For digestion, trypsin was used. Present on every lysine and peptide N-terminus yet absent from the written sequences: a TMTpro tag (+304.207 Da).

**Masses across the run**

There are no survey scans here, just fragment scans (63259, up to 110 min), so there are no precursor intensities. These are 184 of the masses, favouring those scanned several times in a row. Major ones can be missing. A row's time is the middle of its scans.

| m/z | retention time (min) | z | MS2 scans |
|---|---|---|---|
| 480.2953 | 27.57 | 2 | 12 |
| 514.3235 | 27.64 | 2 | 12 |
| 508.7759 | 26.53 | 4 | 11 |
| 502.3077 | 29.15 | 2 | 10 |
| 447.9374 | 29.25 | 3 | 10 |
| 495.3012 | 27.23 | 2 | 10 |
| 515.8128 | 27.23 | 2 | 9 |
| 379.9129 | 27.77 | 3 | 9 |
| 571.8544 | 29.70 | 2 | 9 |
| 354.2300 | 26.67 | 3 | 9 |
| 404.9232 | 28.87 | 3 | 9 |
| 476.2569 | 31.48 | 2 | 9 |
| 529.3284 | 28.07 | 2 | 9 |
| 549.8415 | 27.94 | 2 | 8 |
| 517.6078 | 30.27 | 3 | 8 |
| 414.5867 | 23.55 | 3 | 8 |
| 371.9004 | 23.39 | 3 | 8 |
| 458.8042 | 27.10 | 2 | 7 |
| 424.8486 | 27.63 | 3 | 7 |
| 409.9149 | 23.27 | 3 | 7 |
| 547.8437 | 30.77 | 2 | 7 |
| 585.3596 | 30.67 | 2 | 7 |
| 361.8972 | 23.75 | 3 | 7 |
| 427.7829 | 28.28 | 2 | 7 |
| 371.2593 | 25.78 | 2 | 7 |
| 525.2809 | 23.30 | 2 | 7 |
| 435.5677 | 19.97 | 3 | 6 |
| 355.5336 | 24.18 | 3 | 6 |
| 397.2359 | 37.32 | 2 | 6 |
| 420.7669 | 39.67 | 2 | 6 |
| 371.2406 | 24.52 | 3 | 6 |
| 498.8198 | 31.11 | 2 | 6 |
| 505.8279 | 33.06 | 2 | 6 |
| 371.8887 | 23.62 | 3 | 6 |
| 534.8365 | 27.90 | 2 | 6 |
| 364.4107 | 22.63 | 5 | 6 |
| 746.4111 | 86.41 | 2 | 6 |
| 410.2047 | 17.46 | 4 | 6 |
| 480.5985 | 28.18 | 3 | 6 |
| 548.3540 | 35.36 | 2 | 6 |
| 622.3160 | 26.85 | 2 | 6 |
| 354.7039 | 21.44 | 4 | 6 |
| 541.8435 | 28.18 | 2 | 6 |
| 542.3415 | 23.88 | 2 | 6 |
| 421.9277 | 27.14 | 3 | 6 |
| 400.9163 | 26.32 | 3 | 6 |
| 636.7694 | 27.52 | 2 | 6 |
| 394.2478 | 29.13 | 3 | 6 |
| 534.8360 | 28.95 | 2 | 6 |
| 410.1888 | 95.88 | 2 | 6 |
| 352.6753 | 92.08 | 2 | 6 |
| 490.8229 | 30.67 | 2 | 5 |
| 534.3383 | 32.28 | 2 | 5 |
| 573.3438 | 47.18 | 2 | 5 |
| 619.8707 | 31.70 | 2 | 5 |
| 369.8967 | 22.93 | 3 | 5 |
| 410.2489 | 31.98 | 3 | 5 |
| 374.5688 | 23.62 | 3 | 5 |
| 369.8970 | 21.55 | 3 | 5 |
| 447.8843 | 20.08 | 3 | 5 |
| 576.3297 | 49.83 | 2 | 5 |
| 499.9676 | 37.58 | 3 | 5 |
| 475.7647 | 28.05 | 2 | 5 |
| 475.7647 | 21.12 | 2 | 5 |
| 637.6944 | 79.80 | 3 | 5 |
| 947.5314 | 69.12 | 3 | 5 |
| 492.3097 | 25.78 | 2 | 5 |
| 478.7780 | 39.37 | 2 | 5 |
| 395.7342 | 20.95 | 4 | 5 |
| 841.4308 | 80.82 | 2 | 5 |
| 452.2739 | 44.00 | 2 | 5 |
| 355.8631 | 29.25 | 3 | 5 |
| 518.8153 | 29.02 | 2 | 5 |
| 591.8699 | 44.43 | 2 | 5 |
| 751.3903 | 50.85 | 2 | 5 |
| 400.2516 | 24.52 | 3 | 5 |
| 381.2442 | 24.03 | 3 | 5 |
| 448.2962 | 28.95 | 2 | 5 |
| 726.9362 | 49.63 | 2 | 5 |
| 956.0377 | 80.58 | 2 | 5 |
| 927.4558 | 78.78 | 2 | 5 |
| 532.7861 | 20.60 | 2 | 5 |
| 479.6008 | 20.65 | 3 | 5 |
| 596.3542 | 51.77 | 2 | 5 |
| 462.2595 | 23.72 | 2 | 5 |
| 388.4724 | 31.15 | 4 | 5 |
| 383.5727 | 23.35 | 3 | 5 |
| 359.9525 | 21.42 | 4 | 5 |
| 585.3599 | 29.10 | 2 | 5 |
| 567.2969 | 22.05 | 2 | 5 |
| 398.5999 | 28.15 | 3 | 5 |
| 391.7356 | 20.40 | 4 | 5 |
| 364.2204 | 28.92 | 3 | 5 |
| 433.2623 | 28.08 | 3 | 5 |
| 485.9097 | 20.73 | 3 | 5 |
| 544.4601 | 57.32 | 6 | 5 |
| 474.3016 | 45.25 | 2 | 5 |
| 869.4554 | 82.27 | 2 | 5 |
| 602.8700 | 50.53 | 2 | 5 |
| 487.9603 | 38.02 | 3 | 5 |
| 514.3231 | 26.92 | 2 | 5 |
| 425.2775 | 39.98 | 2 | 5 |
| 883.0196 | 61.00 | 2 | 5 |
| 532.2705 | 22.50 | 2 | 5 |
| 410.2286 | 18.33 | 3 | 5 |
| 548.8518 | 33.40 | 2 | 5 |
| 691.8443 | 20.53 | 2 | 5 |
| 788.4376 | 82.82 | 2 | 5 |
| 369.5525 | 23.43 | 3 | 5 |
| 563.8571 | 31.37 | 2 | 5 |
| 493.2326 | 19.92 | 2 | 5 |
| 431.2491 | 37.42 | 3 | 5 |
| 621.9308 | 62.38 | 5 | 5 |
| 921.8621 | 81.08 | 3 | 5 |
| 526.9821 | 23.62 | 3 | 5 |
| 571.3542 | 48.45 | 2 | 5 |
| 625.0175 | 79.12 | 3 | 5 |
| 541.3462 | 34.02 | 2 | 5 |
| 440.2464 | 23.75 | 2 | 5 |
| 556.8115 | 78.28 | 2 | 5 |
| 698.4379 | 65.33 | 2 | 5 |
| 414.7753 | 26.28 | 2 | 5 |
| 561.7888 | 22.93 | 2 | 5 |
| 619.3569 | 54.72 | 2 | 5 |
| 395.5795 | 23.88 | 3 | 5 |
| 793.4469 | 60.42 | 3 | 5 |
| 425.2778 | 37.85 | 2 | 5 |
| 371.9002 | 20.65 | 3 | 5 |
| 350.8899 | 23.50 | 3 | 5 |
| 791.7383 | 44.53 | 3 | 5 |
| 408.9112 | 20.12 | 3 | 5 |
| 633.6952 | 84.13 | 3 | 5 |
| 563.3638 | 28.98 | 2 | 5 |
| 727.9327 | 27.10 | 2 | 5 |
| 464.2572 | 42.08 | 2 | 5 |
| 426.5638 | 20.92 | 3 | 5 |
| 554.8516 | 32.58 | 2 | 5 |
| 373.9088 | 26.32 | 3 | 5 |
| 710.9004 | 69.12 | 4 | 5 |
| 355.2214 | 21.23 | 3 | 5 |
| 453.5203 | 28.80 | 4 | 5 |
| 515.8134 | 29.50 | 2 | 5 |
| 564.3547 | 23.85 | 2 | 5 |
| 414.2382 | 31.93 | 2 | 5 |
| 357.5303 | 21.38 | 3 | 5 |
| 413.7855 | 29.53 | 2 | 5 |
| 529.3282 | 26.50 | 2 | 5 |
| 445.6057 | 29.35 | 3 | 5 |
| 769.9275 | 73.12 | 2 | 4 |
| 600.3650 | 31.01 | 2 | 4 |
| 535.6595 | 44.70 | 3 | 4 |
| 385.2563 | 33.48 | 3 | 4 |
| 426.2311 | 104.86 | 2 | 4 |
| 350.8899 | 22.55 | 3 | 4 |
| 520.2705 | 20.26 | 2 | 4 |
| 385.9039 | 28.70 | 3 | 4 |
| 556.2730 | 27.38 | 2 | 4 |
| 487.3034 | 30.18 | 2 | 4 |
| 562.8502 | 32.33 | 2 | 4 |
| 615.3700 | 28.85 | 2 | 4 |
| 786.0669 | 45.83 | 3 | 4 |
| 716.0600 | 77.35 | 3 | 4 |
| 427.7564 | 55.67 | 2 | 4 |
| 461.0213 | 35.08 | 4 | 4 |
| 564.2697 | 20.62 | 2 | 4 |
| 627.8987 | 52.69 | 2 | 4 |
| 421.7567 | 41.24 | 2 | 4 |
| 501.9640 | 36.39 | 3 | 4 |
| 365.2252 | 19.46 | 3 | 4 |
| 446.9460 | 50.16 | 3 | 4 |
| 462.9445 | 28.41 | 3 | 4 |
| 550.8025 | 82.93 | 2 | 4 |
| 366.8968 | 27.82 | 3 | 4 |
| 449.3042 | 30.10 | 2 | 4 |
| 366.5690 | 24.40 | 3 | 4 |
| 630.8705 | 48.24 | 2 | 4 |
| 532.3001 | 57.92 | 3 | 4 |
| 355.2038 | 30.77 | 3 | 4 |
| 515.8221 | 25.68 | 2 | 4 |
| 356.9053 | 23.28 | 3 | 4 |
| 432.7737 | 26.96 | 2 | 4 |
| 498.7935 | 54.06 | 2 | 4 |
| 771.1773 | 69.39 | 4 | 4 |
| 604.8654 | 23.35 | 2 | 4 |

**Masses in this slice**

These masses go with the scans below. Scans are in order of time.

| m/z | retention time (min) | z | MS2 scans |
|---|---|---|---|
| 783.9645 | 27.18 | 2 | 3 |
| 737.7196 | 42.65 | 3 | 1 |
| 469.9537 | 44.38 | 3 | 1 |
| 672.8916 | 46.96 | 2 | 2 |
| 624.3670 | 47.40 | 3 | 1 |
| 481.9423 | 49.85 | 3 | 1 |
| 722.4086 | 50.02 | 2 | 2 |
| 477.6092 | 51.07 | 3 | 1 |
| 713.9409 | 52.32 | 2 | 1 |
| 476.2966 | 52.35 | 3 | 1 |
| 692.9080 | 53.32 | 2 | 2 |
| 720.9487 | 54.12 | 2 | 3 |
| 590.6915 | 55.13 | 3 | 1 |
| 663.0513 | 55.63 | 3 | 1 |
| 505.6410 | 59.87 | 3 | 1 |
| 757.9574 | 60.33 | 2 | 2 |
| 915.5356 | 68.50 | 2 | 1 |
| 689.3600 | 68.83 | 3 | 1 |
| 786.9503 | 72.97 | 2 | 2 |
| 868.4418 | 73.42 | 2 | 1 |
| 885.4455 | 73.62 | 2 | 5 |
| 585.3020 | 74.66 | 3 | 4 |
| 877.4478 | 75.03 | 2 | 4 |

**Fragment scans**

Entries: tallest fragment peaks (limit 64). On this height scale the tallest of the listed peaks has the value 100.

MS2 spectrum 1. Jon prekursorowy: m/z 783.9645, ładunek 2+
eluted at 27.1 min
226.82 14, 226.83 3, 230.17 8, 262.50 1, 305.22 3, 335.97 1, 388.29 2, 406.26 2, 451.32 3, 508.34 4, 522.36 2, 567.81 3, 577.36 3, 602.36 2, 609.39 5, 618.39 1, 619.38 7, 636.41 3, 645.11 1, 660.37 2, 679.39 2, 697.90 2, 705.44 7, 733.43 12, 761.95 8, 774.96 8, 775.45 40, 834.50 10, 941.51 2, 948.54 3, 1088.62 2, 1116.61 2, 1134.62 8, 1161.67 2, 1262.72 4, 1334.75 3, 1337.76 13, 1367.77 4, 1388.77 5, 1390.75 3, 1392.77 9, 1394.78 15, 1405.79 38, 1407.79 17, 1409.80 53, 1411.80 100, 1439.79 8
Annotated peaks: {"451.32": "y1", "508.34": "y2", "609.39": "y3", "834.50": "y5", "948.54": "y6", "1161.67": "y8", "406.26": "b1", "619.38": "b3", "733.43": "b4", "1116.61": "b8", "602.36": "b3-NH3", "941.51": "b6-NH3", "705.44": "a4", "1088.62": "a8", "774.96": "prec-H2O++", "775.45": "prec-NH3++", "305.22": "tag ion"}
Leading candidate: TGRNPQTGK (confidence 0.99)

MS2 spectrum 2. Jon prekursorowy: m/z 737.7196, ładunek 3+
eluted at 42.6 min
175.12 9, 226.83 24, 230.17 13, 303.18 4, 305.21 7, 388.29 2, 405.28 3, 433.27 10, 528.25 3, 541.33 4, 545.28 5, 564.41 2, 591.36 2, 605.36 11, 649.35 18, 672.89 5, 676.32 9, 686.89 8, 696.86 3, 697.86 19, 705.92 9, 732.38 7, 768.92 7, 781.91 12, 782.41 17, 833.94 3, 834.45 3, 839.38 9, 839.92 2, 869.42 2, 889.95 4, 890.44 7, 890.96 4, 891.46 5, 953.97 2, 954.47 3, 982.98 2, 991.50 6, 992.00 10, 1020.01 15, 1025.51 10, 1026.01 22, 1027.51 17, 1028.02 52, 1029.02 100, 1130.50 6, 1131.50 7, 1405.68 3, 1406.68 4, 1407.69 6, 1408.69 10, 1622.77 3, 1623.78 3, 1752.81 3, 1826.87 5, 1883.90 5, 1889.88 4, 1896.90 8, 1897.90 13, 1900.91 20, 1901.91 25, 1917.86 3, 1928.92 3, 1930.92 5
Annotated peaks: {"175.12": "y1", "303.18": "y2", "545.28": "y4", "676.32": "y5", "839.38": "y6", "1130.50": "y8", "781.91": "y9++", "889.95": "y11++", "433.27": "b1", "649.35": "b3", "541.33": "b4++", "605.36": "b5++", "686.89": "b6++", "833.94": "b8++", "890.96": "b9++", "528.25": "y4-NH3", "405.28": "a1", "305.21": "tag ion", "782.41": "y9++ M+1", "834.45": "b8++ M+1", "890.44": "y11++ M+1", "891.46": "b9++ M+1", "1131.50": "y8 M+1"}
Leading candidate: QTDKQYYMNQQR (confidence 0.99)

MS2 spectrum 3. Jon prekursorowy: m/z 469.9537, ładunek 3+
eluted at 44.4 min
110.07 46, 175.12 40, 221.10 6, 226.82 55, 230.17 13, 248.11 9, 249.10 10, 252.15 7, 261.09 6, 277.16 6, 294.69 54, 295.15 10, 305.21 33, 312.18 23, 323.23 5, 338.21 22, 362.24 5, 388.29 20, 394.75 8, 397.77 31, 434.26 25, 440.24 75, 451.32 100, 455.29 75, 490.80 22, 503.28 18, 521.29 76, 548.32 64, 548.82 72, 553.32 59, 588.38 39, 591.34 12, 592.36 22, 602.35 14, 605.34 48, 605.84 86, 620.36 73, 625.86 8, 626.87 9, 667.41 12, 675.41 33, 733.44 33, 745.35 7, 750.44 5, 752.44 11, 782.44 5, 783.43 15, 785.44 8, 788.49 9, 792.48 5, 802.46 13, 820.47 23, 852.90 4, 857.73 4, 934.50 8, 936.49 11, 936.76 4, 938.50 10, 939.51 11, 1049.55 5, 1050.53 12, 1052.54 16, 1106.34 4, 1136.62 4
Annotated peaks: {"451.32": "y1", "588.38": "y2", "294.69": "y2++", "675.41": "y3", "338.21": "y3++", "788.49": "y4", "394.75": "y4++", "434.26": "b1", "521.29": "b2", "620.36": "b3", "733.44": "b4", "820.47": "b5", "503.28": "b2-H2O", "602.35": "b3-H2O", "802.46": "b5-H2O", "592.36": "a3", "792.48": "a5", "110.07": "imm H", "305.21": "tag ion"}
Leading candidate: ESVLSHK (confidence 0.99)

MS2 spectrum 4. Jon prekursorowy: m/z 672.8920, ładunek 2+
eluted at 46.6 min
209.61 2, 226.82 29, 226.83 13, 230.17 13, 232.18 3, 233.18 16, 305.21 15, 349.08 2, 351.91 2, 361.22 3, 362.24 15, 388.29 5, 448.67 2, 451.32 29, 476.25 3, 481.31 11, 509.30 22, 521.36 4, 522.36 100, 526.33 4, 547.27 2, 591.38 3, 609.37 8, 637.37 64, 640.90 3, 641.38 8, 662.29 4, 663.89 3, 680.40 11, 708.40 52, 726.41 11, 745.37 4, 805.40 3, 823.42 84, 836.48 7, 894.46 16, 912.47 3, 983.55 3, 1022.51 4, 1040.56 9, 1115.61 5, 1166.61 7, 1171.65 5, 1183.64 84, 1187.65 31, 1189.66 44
Annotated peaks: {"451.32": "y1", "522.36": "y2", "836.48": "y5", "983.55": "y6", "362.24": "b1", "509.30": "b2", "708.40": "b4", "823.42": "b5", "894.46": "b6", "481.31": "a2", "609.37": "a3", "680.40": "a4", "663.89": "prec-H2O++", "305.21": "tag ion"}
Leading candidate: GFQAN(+0.98)AK (confidence 0.99)

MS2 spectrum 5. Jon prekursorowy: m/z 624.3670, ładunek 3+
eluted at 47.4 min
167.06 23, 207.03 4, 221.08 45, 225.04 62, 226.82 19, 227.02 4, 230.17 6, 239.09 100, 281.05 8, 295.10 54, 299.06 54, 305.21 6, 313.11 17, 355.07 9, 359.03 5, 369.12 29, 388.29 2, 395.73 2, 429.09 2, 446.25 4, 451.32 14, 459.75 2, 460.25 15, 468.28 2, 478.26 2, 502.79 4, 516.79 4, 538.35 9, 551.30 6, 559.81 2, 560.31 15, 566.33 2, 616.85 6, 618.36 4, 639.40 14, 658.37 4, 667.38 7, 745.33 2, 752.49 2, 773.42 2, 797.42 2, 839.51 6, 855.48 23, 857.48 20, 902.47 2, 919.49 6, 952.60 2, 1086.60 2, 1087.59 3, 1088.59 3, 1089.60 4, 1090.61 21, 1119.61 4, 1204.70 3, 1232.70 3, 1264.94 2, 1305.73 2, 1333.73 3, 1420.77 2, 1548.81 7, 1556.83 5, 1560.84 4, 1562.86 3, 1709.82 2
Annotated peaks: {"451.32": "y1", "538.35": "y2", "639.40": "y3", "752.49": "y4", "839.51": "y5", "952.60": "y6", "395.73": "b4++", "919.49": "b5", "460.25": "b5++", "516.79": "b6++", "1119.61": "b7", "560.31": "b7++", "1232.70": "b8", "616.85": "b8++", "1333.73": "b9", "667.38": "b9++", "1420.77": "b10", "773.42": "b4-NH3", "902.47": "b5-NH3", "551.30": "b7-H2O++", "658.37": "b9-H2O++", "1204.70": "a8", "618.36": "prec-H2O+++", "305.21": "tag ion"}
Leading candidate: RNSQEISLTSK (confidence 0.99)

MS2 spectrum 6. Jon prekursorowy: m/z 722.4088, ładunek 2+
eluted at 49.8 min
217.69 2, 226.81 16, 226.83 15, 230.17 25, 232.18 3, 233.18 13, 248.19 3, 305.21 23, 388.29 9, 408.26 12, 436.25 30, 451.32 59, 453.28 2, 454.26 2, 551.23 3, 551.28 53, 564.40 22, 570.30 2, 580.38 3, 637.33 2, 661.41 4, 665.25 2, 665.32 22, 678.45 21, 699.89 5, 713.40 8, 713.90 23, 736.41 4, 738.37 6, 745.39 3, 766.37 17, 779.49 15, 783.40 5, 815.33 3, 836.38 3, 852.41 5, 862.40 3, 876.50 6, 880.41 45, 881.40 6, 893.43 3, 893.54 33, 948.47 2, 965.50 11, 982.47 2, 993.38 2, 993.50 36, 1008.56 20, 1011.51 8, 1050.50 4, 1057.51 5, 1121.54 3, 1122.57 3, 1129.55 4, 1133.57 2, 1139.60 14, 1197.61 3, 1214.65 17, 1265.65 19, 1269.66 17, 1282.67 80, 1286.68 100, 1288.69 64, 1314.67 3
Annotated peaks: {"451.32": "y1", "564.40": "y2", "678.45": "y3", "779.49": "y4", "893.54": "y5", "1008.56": "y6", "436.25": "b1", "551.28": "b2", "665.32": "b3", "766.37": "b4", "880.41": "b5", "993.50": "b6", "661.41": "y3-NH3", "876.50": "y5-NH3", "862.40": "b5-H2O", "408.26": "a1", "637.33": "a3", "738.37": "a4", "852.41": "a5", "965.50": "a6", "713.40": "prec-H2O++", "713.90": "prec-NH3++", "305.21": "tag ion"}
Leading candidate: MDNTNLK (confidence 0.99)

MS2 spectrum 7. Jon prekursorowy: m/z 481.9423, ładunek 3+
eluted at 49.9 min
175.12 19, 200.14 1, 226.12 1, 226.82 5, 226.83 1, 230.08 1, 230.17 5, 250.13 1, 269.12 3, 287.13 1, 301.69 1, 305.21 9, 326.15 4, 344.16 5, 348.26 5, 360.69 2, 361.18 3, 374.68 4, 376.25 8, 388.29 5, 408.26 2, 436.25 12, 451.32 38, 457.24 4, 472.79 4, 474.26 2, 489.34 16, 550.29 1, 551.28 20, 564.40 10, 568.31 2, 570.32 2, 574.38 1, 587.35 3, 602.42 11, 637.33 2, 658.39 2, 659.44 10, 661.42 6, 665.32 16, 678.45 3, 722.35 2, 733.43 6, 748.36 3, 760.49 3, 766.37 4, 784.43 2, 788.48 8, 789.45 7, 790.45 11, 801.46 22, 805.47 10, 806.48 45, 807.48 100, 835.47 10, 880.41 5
The same neutral mass as scan 6, at another charge and at about the same time. Recurring here: scan 6's b1, b2, b3, b4, b5, y1, y2 and y3.
Annotated peaks: {"451.32": "y1", "564.40": "y2", "678.45": "y3", "436.25": "b1", "551.28": "b2", "665.32": "b3", "766.37": "b4", "880.41": "b5", "661.42": "y3-NH3", "748.36": "b4-H2O", "408.26": "a1", "637.33": "a3", "305.21": "tag ion"}
Leading candidate: MDNTNLK (confidence 0.99)

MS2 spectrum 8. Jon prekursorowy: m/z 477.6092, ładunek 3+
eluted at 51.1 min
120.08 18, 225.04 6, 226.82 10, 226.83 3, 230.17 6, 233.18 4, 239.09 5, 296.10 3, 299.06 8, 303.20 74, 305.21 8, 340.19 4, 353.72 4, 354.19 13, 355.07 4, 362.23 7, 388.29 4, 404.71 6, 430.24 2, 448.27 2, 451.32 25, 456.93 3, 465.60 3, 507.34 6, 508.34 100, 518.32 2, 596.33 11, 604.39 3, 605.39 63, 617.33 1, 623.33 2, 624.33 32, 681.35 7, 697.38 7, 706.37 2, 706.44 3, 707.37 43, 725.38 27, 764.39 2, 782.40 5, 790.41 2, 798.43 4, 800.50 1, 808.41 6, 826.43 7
Annotated peaks: {"451.32": "y1", "508.34": "y2", "605.39": "y3", "303.20": "y3++", "706.44": "y4", "353.72": "y4++", "362.23": "b1", "624.33": "b3", "725.38": "b4", "826.43": "b5", "707.37": "b4-H2O", "808.41": "b5-H2O", "596.33": "a3", "697.38": "a4", "798.43": "a5", "120.08": "imm F", "305.21": "tag ion"}
Leading candidate: GDFTTPGK (confidence 0.99)

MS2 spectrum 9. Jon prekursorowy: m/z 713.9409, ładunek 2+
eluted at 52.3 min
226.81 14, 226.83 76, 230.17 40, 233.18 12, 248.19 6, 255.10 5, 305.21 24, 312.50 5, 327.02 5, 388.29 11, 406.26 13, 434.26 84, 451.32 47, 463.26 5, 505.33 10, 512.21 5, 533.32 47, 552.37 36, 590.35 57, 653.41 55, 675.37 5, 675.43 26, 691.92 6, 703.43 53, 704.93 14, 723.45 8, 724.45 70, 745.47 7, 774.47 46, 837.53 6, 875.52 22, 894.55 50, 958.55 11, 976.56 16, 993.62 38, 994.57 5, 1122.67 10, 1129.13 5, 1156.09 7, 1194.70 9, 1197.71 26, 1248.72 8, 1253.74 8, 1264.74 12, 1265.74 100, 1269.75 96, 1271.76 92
Annotated peaks: {"451.32": "y1", "552.37": "y2", "653.41": "y3", "724.45": "y4", "837.53": "y5", "894.55": "y6", "993.62": "y7", "434.26": "b1", "533.32": "b2", "590.35": "b3", "703.43": "b4", "774.47": "b5", "875.52": "b6", "976.56": "b7", "958.55": "b7-H2O", "406.26": "a1", "505.33": "a2", "675.43": "a4", "704.93": "prec-H2O++", "305.21": "tag ion"}
Leading candidate: EVGIATTK (confidence 0.99)

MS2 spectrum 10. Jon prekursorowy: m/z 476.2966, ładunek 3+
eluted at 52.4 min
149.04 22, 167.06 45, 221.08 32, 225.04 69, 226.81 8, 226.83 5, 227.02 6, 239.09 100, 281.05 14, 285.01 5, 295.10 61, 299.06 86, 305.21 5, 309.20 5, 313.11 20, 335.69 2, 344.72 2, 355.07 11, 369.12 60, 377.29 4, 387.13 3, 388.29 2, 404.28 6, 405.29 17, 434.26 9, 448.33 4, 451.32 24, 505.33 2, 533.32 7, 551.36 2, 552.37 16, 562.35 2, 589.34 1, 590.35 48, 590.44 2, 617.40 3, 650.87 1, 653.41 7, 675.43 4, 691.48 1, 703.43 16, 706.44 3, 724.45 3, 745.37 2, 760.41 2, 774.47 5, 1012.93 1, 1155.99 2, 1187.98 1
The same neutral mass as scan 9, at another charge and at about the same time. Recurring here: scan 9's b2, b3, b4, b5, y1, y2, y3 and y4.
Annotated peaks: {"451.32": "y1", "552.37": "y2", "653.41": "y3", "724.45": "y4", "434.26": "b1", "533.32": "b2", "590.35": "b3", "703.43": "b4", "774.47": "b5", "706.44": "y4-H2O", "505.33": "a2", "562.35": "a3", "675.43": "a4", "305.21": "tag ion"}
Leading candidate: EVGIATTK (confidence 0.99)

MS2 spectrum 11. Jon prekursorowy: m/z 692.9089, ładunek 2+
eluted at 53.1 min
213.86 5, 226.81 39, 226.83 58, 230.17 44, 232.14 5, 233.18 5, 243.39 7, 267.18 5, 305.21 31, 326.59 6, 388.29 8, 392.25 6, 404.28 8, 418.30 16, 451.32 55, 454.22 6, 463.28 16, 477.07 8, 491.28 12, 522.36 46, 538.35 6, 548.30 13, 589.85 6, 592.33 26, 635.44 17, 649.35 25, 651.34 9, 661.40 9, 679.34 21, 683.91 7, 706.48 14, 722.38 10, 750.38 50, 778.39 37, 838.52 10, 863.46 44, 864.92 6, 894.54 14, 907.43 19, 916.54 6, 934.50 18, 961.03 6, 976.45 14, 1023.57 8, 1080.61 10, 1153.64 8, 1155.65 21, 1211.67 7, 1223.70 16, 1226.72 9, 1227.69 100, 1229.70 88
Annotated peaks: {"451.32": "y1", "522.36": "y2", "635.44": "y3", "706.48": "y4", "894.54": "y6", "1023.57": "y7", "491.28": "b2", "548.30": "b3", "679.34": "b4", "750.38": "b5", "863.46": "b6", "934.50": "b7", "463.28": "a2", "651.34": "a4", "722.38": "a5", "683.91": "prec-H2O++", "305.21": "tag ion"}
Leading candidate: GEGMAIAK (confidence 0.99)

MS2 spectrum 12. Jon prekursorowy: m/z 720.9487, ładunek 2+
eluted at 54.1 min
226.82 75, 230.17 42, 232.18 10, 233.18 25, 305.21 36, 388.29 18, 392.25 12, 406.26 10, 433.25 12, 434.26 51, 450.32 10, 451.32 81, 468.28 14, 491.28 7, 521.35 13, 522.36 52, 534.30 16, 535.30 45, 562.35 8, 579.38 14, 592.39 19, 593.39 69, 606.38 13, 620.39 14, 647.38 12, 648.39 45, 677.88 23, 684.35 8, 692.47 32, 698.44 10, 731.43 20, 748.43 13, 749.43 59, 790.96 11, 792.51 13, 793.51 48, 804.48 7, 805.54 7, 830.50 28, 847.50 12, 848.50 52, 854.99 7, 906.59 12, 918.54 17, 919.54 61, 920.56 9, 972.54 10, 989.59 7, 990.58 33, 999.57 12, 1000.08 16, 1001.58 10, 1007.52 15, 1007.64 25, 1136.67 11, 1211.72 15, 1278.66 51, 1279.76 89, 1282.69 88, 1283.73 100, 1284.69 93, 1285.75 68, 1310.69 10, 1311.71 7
Annotated peaks: {"451.32": "y1", "522.36": "y2", "593.39": "y3", "692.47": "y4", "793.51": "y5", "906.59": "y6", "1007.64": "y7", "434.26": "b1", "535.30": "b2", "648.39": "b3", "749.43": "b4", "848.50": "b5", "919.54": "b6", "990.58": "b7", "731.43": "b4-H2O", "830.50": "b5-H2O", "406.26": "a1", "620.39": "a3", "305.21": "tag ion"}
Leading candidate: ETITVAAK (confidence 0.99)

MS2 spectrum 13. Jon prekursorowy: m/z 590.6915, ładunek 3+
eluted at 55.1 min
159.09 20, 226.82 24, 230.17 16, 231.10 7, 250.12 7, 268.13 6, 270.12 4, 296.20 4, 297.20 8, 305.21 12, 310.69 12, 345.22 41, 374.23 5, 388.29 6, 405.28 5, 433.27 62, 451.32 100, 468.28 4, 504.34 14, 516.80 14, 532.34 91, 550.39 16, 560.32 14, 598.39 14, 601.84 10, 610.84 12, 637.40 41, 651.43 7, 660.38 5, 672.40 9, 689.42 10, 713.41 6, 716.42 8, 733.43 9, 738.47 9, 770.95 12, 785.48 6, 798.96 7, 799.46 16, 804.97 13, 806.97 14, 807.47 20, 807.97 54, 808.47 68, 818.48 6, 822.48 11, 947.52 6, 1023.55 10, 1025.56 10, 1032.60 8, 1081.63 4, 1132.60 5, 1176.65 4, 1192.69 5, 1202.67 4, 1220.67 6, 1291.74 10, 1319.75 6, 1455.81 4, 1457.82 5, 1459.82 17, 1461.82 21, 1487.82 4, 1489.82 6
Annotated peaks: {"451.32": "y1", "550.39": "y2", "651.43": "y3", "738.47": "y4", "1081.63": "y7", "689.42": "b3", "345.22": "b3++", "1032.60": "b6", "516.80": "b6++", "560.32": "b7++", "1220.67": "b8", "610.84": "b8++", "1319.75": "b9", "660.38": "b9++", "1291.74": "y9-H2O", "672.40": "b3-NH3", "785.48": "b4-NH3", "1202.67": "b8-H2O", "601.84": "b8-H2O++", "1192.69": "a8", "305.21": "tag ion"}
Leading candidate: RLDITESTVK (confidence 0.99)

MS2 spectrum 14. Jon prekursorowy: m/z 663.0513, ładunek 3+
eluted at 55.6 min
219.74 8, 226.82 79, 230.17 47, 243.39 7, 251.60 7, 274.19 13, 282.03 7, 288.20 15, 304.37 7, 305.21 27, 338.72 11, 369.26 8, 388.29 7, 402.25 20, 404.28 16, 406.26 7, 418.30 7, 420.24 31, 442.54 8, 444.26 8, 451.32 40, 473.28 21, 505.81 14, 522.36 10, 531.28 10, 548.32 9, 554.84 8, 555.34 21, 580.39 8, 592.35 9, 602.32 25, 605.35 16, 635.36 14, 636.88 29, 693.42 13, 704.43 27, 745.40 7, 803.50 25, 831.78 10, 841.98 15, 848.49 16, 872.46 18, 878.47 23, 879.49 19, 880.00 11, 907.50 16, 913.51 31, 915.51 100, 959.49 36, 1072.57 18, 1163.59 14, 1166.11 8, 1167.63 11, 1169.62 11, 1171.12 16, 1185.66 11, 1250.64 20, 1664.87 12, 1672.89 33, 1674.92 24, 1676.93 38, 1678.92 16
Annotated peaks: {"288.20": "y2", "473.28": "y4", "602.32": "y5", "878.47": "y7", "1250.64": "y11", "369.26": "b1++", "505.81": "b4++", "555.34": "b5++", "636.88": "b6++", "693.42": "b7++", "305.21": "tag ion"}
Leading candidate: KGSQ(+0.98)VYIEGQLR (confidence 0.90)

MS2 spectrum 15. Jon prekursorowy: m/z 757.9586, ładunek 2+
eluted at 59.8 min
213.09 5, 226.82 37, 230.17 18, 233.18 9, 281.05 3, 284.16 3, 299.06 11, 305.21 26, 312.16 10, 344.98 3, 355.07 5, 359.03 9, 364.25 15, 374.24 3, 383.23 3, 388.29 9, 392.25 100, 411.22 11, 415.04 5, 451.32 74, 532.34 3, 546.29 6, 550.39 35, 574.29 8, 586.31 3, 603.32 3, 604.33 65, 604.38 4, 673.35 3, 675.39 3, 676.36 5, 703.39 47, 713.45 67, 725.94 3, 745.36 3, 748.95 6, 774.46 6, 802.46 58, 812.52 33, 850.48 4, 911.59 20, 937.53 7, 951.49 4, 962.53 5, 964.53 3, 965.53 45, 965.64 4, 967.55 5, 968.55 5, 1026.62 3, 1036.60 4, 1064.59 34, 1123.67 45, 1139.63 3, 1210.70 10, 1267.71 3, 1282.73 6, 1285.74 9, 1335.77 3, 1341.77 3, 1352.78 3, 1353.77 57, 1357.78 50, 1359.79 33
Annotated peaks: {"451.32": "y1", "550.39": "y2", "713.45": "y3", "812.52": "y4", "911.59": "y5", "1026.62": "y6", "1123.67": "y7", "392.25": "b1", "604.33": "b3", "703.39": "b4", "802.46": "b5", "965.53": "b6", "1064.59": "b7", "586.31": "b3-H2O", "364.25": "a1", "675.39": "a4", "774.46": "a5", "937.53": "a6", "1036.60": "a7", "748.95": "prec-H2O++", "213.09": "internal PD", "312.16": "internal PDV", "411.22": "internal PDVV", "574.29": "internal PDVVY", "673.35": "internal PDVVYV", "305.21": "tag ion"}
Leading candidate: SPDVVYVK (confidence 0.99)

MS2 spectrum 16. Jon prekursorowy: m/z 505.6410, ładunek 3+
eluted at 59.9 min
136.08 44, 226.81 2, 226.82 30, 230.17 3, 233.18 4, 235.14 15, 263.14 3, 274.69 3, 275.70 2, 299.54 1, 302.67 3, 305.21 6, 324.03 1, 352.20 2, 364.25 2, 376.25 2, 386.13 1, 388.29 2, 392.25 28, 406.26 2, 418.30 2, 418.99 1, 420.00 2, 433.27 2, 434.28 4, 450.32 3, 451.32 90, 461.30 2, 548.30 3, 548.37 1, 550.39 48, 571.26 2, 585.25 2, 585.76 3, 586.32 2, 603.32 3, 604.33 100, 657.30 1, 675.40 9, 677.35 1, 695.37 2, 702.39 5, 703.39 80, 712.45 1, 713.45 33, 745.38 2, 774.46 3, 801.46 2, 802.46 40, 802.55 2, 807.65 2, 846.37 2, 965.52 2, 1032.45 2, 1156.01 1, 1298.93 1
Same neutral mass as scan 15, at another charge and at about the same time. The peaks in common include that scan's b1, b3, b4, b5, b6, y1, y2 and y3.
Annotated peaks: {"451.32": "y1", "550.39": "y2", "275.70": "y2++", "713.45": "y3", "392.25": "b1", "604.33": "b3", "703.39": "b4", "802.46": "b5", "965.52": "b6", "586.32": "b3-H2O", "364.25": "a1", "461.30": "a2", "675.40": "a4", "774.46": "a5", "235.14": "internal VY-CO", "263.14": "internal VY", "136.08": "imm Y", "305.21": "tag ion"}
Leading candidate: SPDVVYVK (confidence 0.99)

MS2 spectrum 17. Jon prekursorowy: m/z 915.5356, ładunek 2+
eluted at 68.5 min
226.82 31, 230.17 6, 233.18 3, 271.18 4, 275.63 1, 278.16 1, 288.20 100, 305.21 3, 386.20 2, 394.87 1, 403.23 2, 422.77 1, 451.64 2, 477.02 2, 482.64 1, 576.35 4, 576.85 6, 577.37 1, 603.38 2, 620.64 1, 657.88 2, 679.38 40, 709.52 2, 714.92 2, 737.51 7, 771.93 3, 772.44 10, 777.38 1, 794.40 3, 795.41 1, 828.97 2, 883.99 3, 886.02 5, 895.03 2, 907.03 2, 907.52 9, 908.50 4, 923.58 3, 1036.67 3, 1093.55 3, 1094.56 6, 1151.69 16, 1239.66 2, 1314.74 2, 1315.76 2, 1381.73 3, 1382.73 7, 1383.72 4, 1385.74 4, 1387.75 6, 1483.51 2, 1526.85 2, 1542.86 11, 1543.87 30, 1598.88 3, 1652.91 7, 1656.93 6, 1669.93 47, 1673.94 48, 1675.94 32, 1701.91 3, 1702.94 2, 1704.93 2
Annotated peaks: {"288.20": "y2", "403.23": "y3", "679.38": "y5", "794.40": "y6", "1093.55": "y9", "737.51": "b1", "923.58": "b3", "1036.67": "b4", "1151.69": "b5", "576.35": "b5++", "657.88": "b6++", "1542.86": "b8", "771.93": "b8++", "271.18": "y2-NH3", "386.20": "y3-NH3", "777.38": "y6-NH3", "709.52": "a1", "305.21": "tag ion"}
Leading candidate: KGELDYLDLR (confidence 0.50); alternatively KGELDYIDLR (confidence 0.50)

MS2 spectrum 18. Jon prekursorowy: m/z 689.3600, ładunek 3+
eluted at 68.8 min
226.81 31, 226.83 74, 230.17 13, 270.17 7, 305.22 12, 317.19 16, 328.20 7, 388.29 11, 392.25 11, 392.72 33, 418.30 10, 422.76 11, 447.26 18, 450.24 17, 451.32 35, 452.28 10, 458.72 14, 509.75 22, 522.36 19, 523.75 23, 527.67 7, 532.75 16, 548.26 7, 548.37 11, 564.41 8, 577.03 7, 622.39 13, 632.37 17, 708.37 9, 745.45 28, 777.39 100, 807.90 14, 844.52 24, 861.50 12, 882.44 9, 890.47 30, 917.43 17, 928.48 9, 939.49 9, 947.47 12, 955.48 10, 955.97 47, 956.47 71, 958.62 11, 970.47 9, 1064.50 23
Annotated peaks: {"328.20": "y6++", "392.72": "y7++", "450.24": "y8++", "807.90": "y15++", "452.28": "b1", "622.39": "b3", "939.49": "b6", "882.44": "y8-NH3", "305.22": "tag ion"}
Leading candidate: FIGMGEIDDEGRVAPR (confidence 0.90)

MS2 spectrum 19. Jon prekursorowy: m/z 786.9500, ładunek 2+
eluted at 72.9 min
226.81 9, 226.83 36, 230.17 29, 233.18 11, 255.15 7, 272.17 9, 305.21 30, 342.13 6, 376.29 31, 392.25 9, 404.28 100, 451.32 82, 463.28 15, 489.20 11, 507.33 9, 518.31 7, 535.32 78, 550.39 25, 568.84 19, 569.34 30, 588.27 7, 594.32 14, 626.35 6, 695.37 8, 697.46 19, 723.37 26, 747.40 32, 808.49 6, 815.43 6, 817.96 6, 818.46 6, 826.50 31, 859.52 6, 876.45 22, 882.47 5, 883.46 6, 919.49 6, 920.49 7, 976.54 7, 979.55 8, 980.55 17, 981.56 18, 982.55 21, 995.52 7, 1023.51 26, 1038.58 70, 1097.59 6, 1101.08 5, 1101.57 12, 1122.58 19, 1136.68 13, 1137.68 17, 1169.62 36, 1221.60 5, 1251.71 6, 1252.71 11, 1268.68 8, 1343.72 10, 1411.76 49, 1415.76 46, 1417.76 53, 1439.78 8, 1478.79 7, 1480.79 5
Annotated peaks: {"451.32": "y1", "550.39": "y2", "697.46": "y3", "826.50": "y4", "1038.58": "y6", "1169.62": "y7", "404.28": "b1", "535.32": "b2", "747.40": "b4", "876.45": "b5", "1023.51": "b6", "1122.58": "b7", "808.49": "y4-H2O", "376.29": "a1", "507.33": "a2", "995.52": "a6", "342.13": "internal PDE", "489.20": "internal PDEF", "588.27": "internal PDEFV", "305.21": "tag ion"}
Leading candidate: VMPDEFVK (confidence 0.99)

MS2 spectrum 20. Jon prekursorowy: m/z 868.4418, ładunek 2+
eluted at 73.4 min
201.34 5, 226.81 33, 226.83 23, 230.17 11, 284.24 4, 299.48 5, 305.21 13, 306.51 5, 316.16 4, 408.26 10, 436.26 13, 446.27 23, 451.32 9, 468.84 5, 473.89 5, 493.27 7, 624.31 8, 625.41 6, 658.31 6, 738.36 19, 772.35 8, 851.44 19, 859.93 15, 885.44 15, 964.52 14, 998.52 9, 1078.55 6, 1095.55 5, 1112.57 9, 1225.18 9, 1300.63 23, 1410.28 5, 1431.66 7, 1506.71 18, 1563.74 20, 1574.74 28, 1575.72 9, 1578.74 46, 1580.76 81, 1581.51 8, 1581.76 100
Annotated peaks: {"446.27": "y4", "658.31": "y6", "772.35": "y7", "885.44": "y8", "998.52": "y9", "1112.57": "y10", "1300.63": "y12", "436.26": "b1", "493.27": "b2", "624.31": "b3", "738.36": "b4", "851.44": "b5", "964.52": "b6", "316.16": "y3-NH3", "1095.55": "y10-NH3", "408.26": "a1", "859.93": "prec-NH3++", "305.21": "tag ion"}
Leading candidate: MGMNIIND(-18.01)DITGR (confidence 0.45); alternatively MGMNIINDD(-18.01)ITGR (confidence 0.45)

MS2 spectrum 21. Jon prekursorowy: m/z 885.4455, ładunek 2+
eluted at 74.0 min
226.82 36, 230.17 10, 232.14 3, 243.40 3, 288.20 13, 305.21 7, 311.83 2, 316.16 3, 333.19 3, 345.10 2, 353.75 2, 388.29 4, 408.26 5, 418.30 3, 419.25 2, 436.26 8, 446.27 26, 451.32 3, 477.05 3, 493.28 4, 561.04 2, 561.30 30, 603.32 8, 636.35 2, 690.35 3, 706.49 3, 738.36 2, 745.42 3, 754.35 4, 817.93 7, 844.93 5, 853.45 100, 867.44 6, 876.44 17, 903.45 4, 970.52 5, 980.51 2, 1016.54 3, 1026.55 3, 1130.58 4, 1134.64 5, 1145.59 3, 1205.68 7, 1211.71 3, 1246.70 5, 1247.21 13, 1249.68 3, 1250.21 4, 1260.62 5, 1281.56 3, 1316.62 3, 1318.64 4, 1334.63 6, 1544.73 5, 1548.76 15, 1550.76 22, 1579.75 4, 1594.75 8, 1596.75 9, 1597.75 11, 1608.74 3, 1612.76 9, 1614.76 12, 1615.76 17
Annotated peaks: {"232.14": "y2", "333.19": "y3", "446.27": "y4", "561.30": "y5", "903.45": "y8", "1016.54": "y9", "1130.58": "y10", "1334.63": "y12", "436.26": "b1", "493.28": "b2", "754.35": "b4", "867.44": "b5", "980.51": "b6", "316.16": "y3-NH3", "1316.62": "y12-H2O", "690.35": "b4-CH4SO", "1145.59": "b8-CH4SO", "1260.62": "b9-CH4SO", "408.26": "a1", "853.45": "prec-CH4SO++", "876.44": "prec-H2O++", "345.10": "internal NDD", "305.21": "tag ion"}
Leading candidate: MGM(+15.99)NIINDDITGR (confidence 0.99)

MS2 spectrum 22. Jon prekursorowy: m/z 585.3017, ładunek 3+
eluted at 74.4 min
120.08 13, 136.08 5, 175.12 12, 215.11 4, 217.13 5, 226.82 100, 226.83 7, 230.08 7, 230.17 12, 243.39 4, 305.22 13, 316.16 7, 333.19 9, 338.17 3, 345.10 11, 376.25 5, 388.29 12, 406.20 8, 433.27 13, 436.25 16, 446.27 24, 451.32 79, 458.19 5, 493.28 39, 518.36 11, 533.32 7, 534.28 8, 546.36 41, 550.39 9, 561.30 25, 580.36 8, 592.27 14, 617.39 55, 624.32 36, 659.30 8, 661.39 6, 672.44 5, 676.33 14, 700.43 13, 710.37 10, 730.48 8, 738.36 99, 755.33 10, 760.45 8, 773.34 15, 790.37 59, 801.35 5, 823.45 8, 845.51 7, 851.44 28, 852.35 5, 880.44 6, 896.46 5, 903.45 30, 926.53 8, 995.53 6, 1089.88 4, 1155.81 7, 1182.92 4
Relative to scan 21, this peptide measures about 15.99 Da lighter. Shared peaks include scan 21's b1, b2, y3, y4, y5 and y8. Shifted by that mass: scan 21's b4 to 738.36, b5 to 851.44.
Annotated peaks: {"175.12": "y1", "333.19": "y3", "446.27": "y4", "561.30": "y5", "676.33": "y6", "790.37": "y7", "903.45": "y8", "436.25": "b1", "493.28": "b2", "624.32": "b3", "738.36": "b4", "851.44": "b5", "215.11": "y2-NH3", "316.16": "y3-NH3", "659.30": "y6-NH3", "773.34": "y7-NH3", "710.37": "a4", "823.45": "a5", "230.08": "internal ND", "345.10": "internal NDD", "458.19": "internal INDD", "305.22": "tag ion"}
Leading candidate: MGMNIINDDITGR (confidence 0.99)

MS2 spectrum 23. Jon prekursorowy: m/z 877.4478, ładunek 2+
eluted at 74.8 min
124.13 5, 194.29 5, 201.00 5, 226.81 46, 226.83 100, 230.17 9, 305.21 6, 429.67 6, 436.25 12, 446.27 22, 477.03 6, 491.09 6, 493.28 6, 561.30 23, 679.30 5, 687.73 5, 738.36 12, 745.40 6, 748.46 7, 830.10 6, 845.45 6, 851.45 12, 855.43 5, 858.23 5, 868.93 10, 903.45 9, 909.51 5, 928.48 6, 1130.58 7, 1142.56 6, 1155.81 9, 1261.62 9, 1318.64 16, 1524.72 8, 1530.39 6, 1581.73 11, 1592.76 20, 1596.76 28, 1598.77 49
Same neutral mass as scan 22, at another charge and at about the same time. The peaks in common include that scan's b1, b2, b4, b5, y4, y5 and y8.
Annotated peaks: {"446.27": "y4", "561.30": "y5", "903.45": "y8", "1130.58": "y10", "1261.62": "y11", "1318.64": "y12", "436.25": "b1", "493.28": "b2", "738.36": "b4", "851.45": "b5", "868.93": "prec-NH3++", "305.21": "tag ion"}
Leading candidate: MGMNIINDDITGR (confidence 0.99)

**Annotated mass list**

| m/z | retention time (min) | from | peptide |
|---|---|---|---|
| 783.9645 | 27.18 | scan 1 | TGRNPQTGK |
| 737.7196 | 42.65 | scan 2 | QTDKQYYMNQQR |
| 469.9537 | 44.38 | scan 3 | ESVLSHK |
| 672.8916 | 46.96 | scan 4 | GFQAN(+0.98)AK |
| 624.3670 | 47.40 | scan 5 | RNSQEISLTSK |
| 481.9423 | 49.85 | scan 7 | MDNTNLK |
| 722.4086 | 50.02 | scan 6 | MDNTNLK |
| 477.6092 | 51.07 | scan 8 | GDFTTPGK |
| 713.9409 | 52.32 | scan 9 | EVGIATTK |
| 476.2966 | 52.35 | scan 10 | EVGIATTK |
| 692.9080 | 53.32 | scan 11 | GEGMAIAK |
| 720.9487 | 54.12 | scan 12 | ETITVAAK |
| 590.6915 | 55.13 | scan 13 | RLDITESTVK |
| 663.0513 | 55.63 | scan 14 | KGSQ(+0.98)VYIEGQLR |
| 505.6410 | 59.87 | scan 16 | SPDVVYVK |
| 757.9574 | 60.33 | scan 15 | SPDVVYVK |
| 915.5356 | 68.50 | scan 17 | KGELDYLDLR (I or L uncertain) |
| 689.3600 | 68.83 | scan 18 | FIGMGEIDDEGRVAPR |
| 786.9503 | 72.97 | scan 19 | VMPDEFVK |
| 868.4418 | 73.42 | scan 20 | MGMNIIND(-18.01)DITGR (site uncertain) |
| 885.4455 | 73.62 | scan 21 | MGM(+15.99)NIINDDITGR |
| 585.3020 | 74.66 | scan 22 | MGMNIINDDITGR |
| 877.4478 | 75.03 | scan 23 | MGMNIINDDITGR |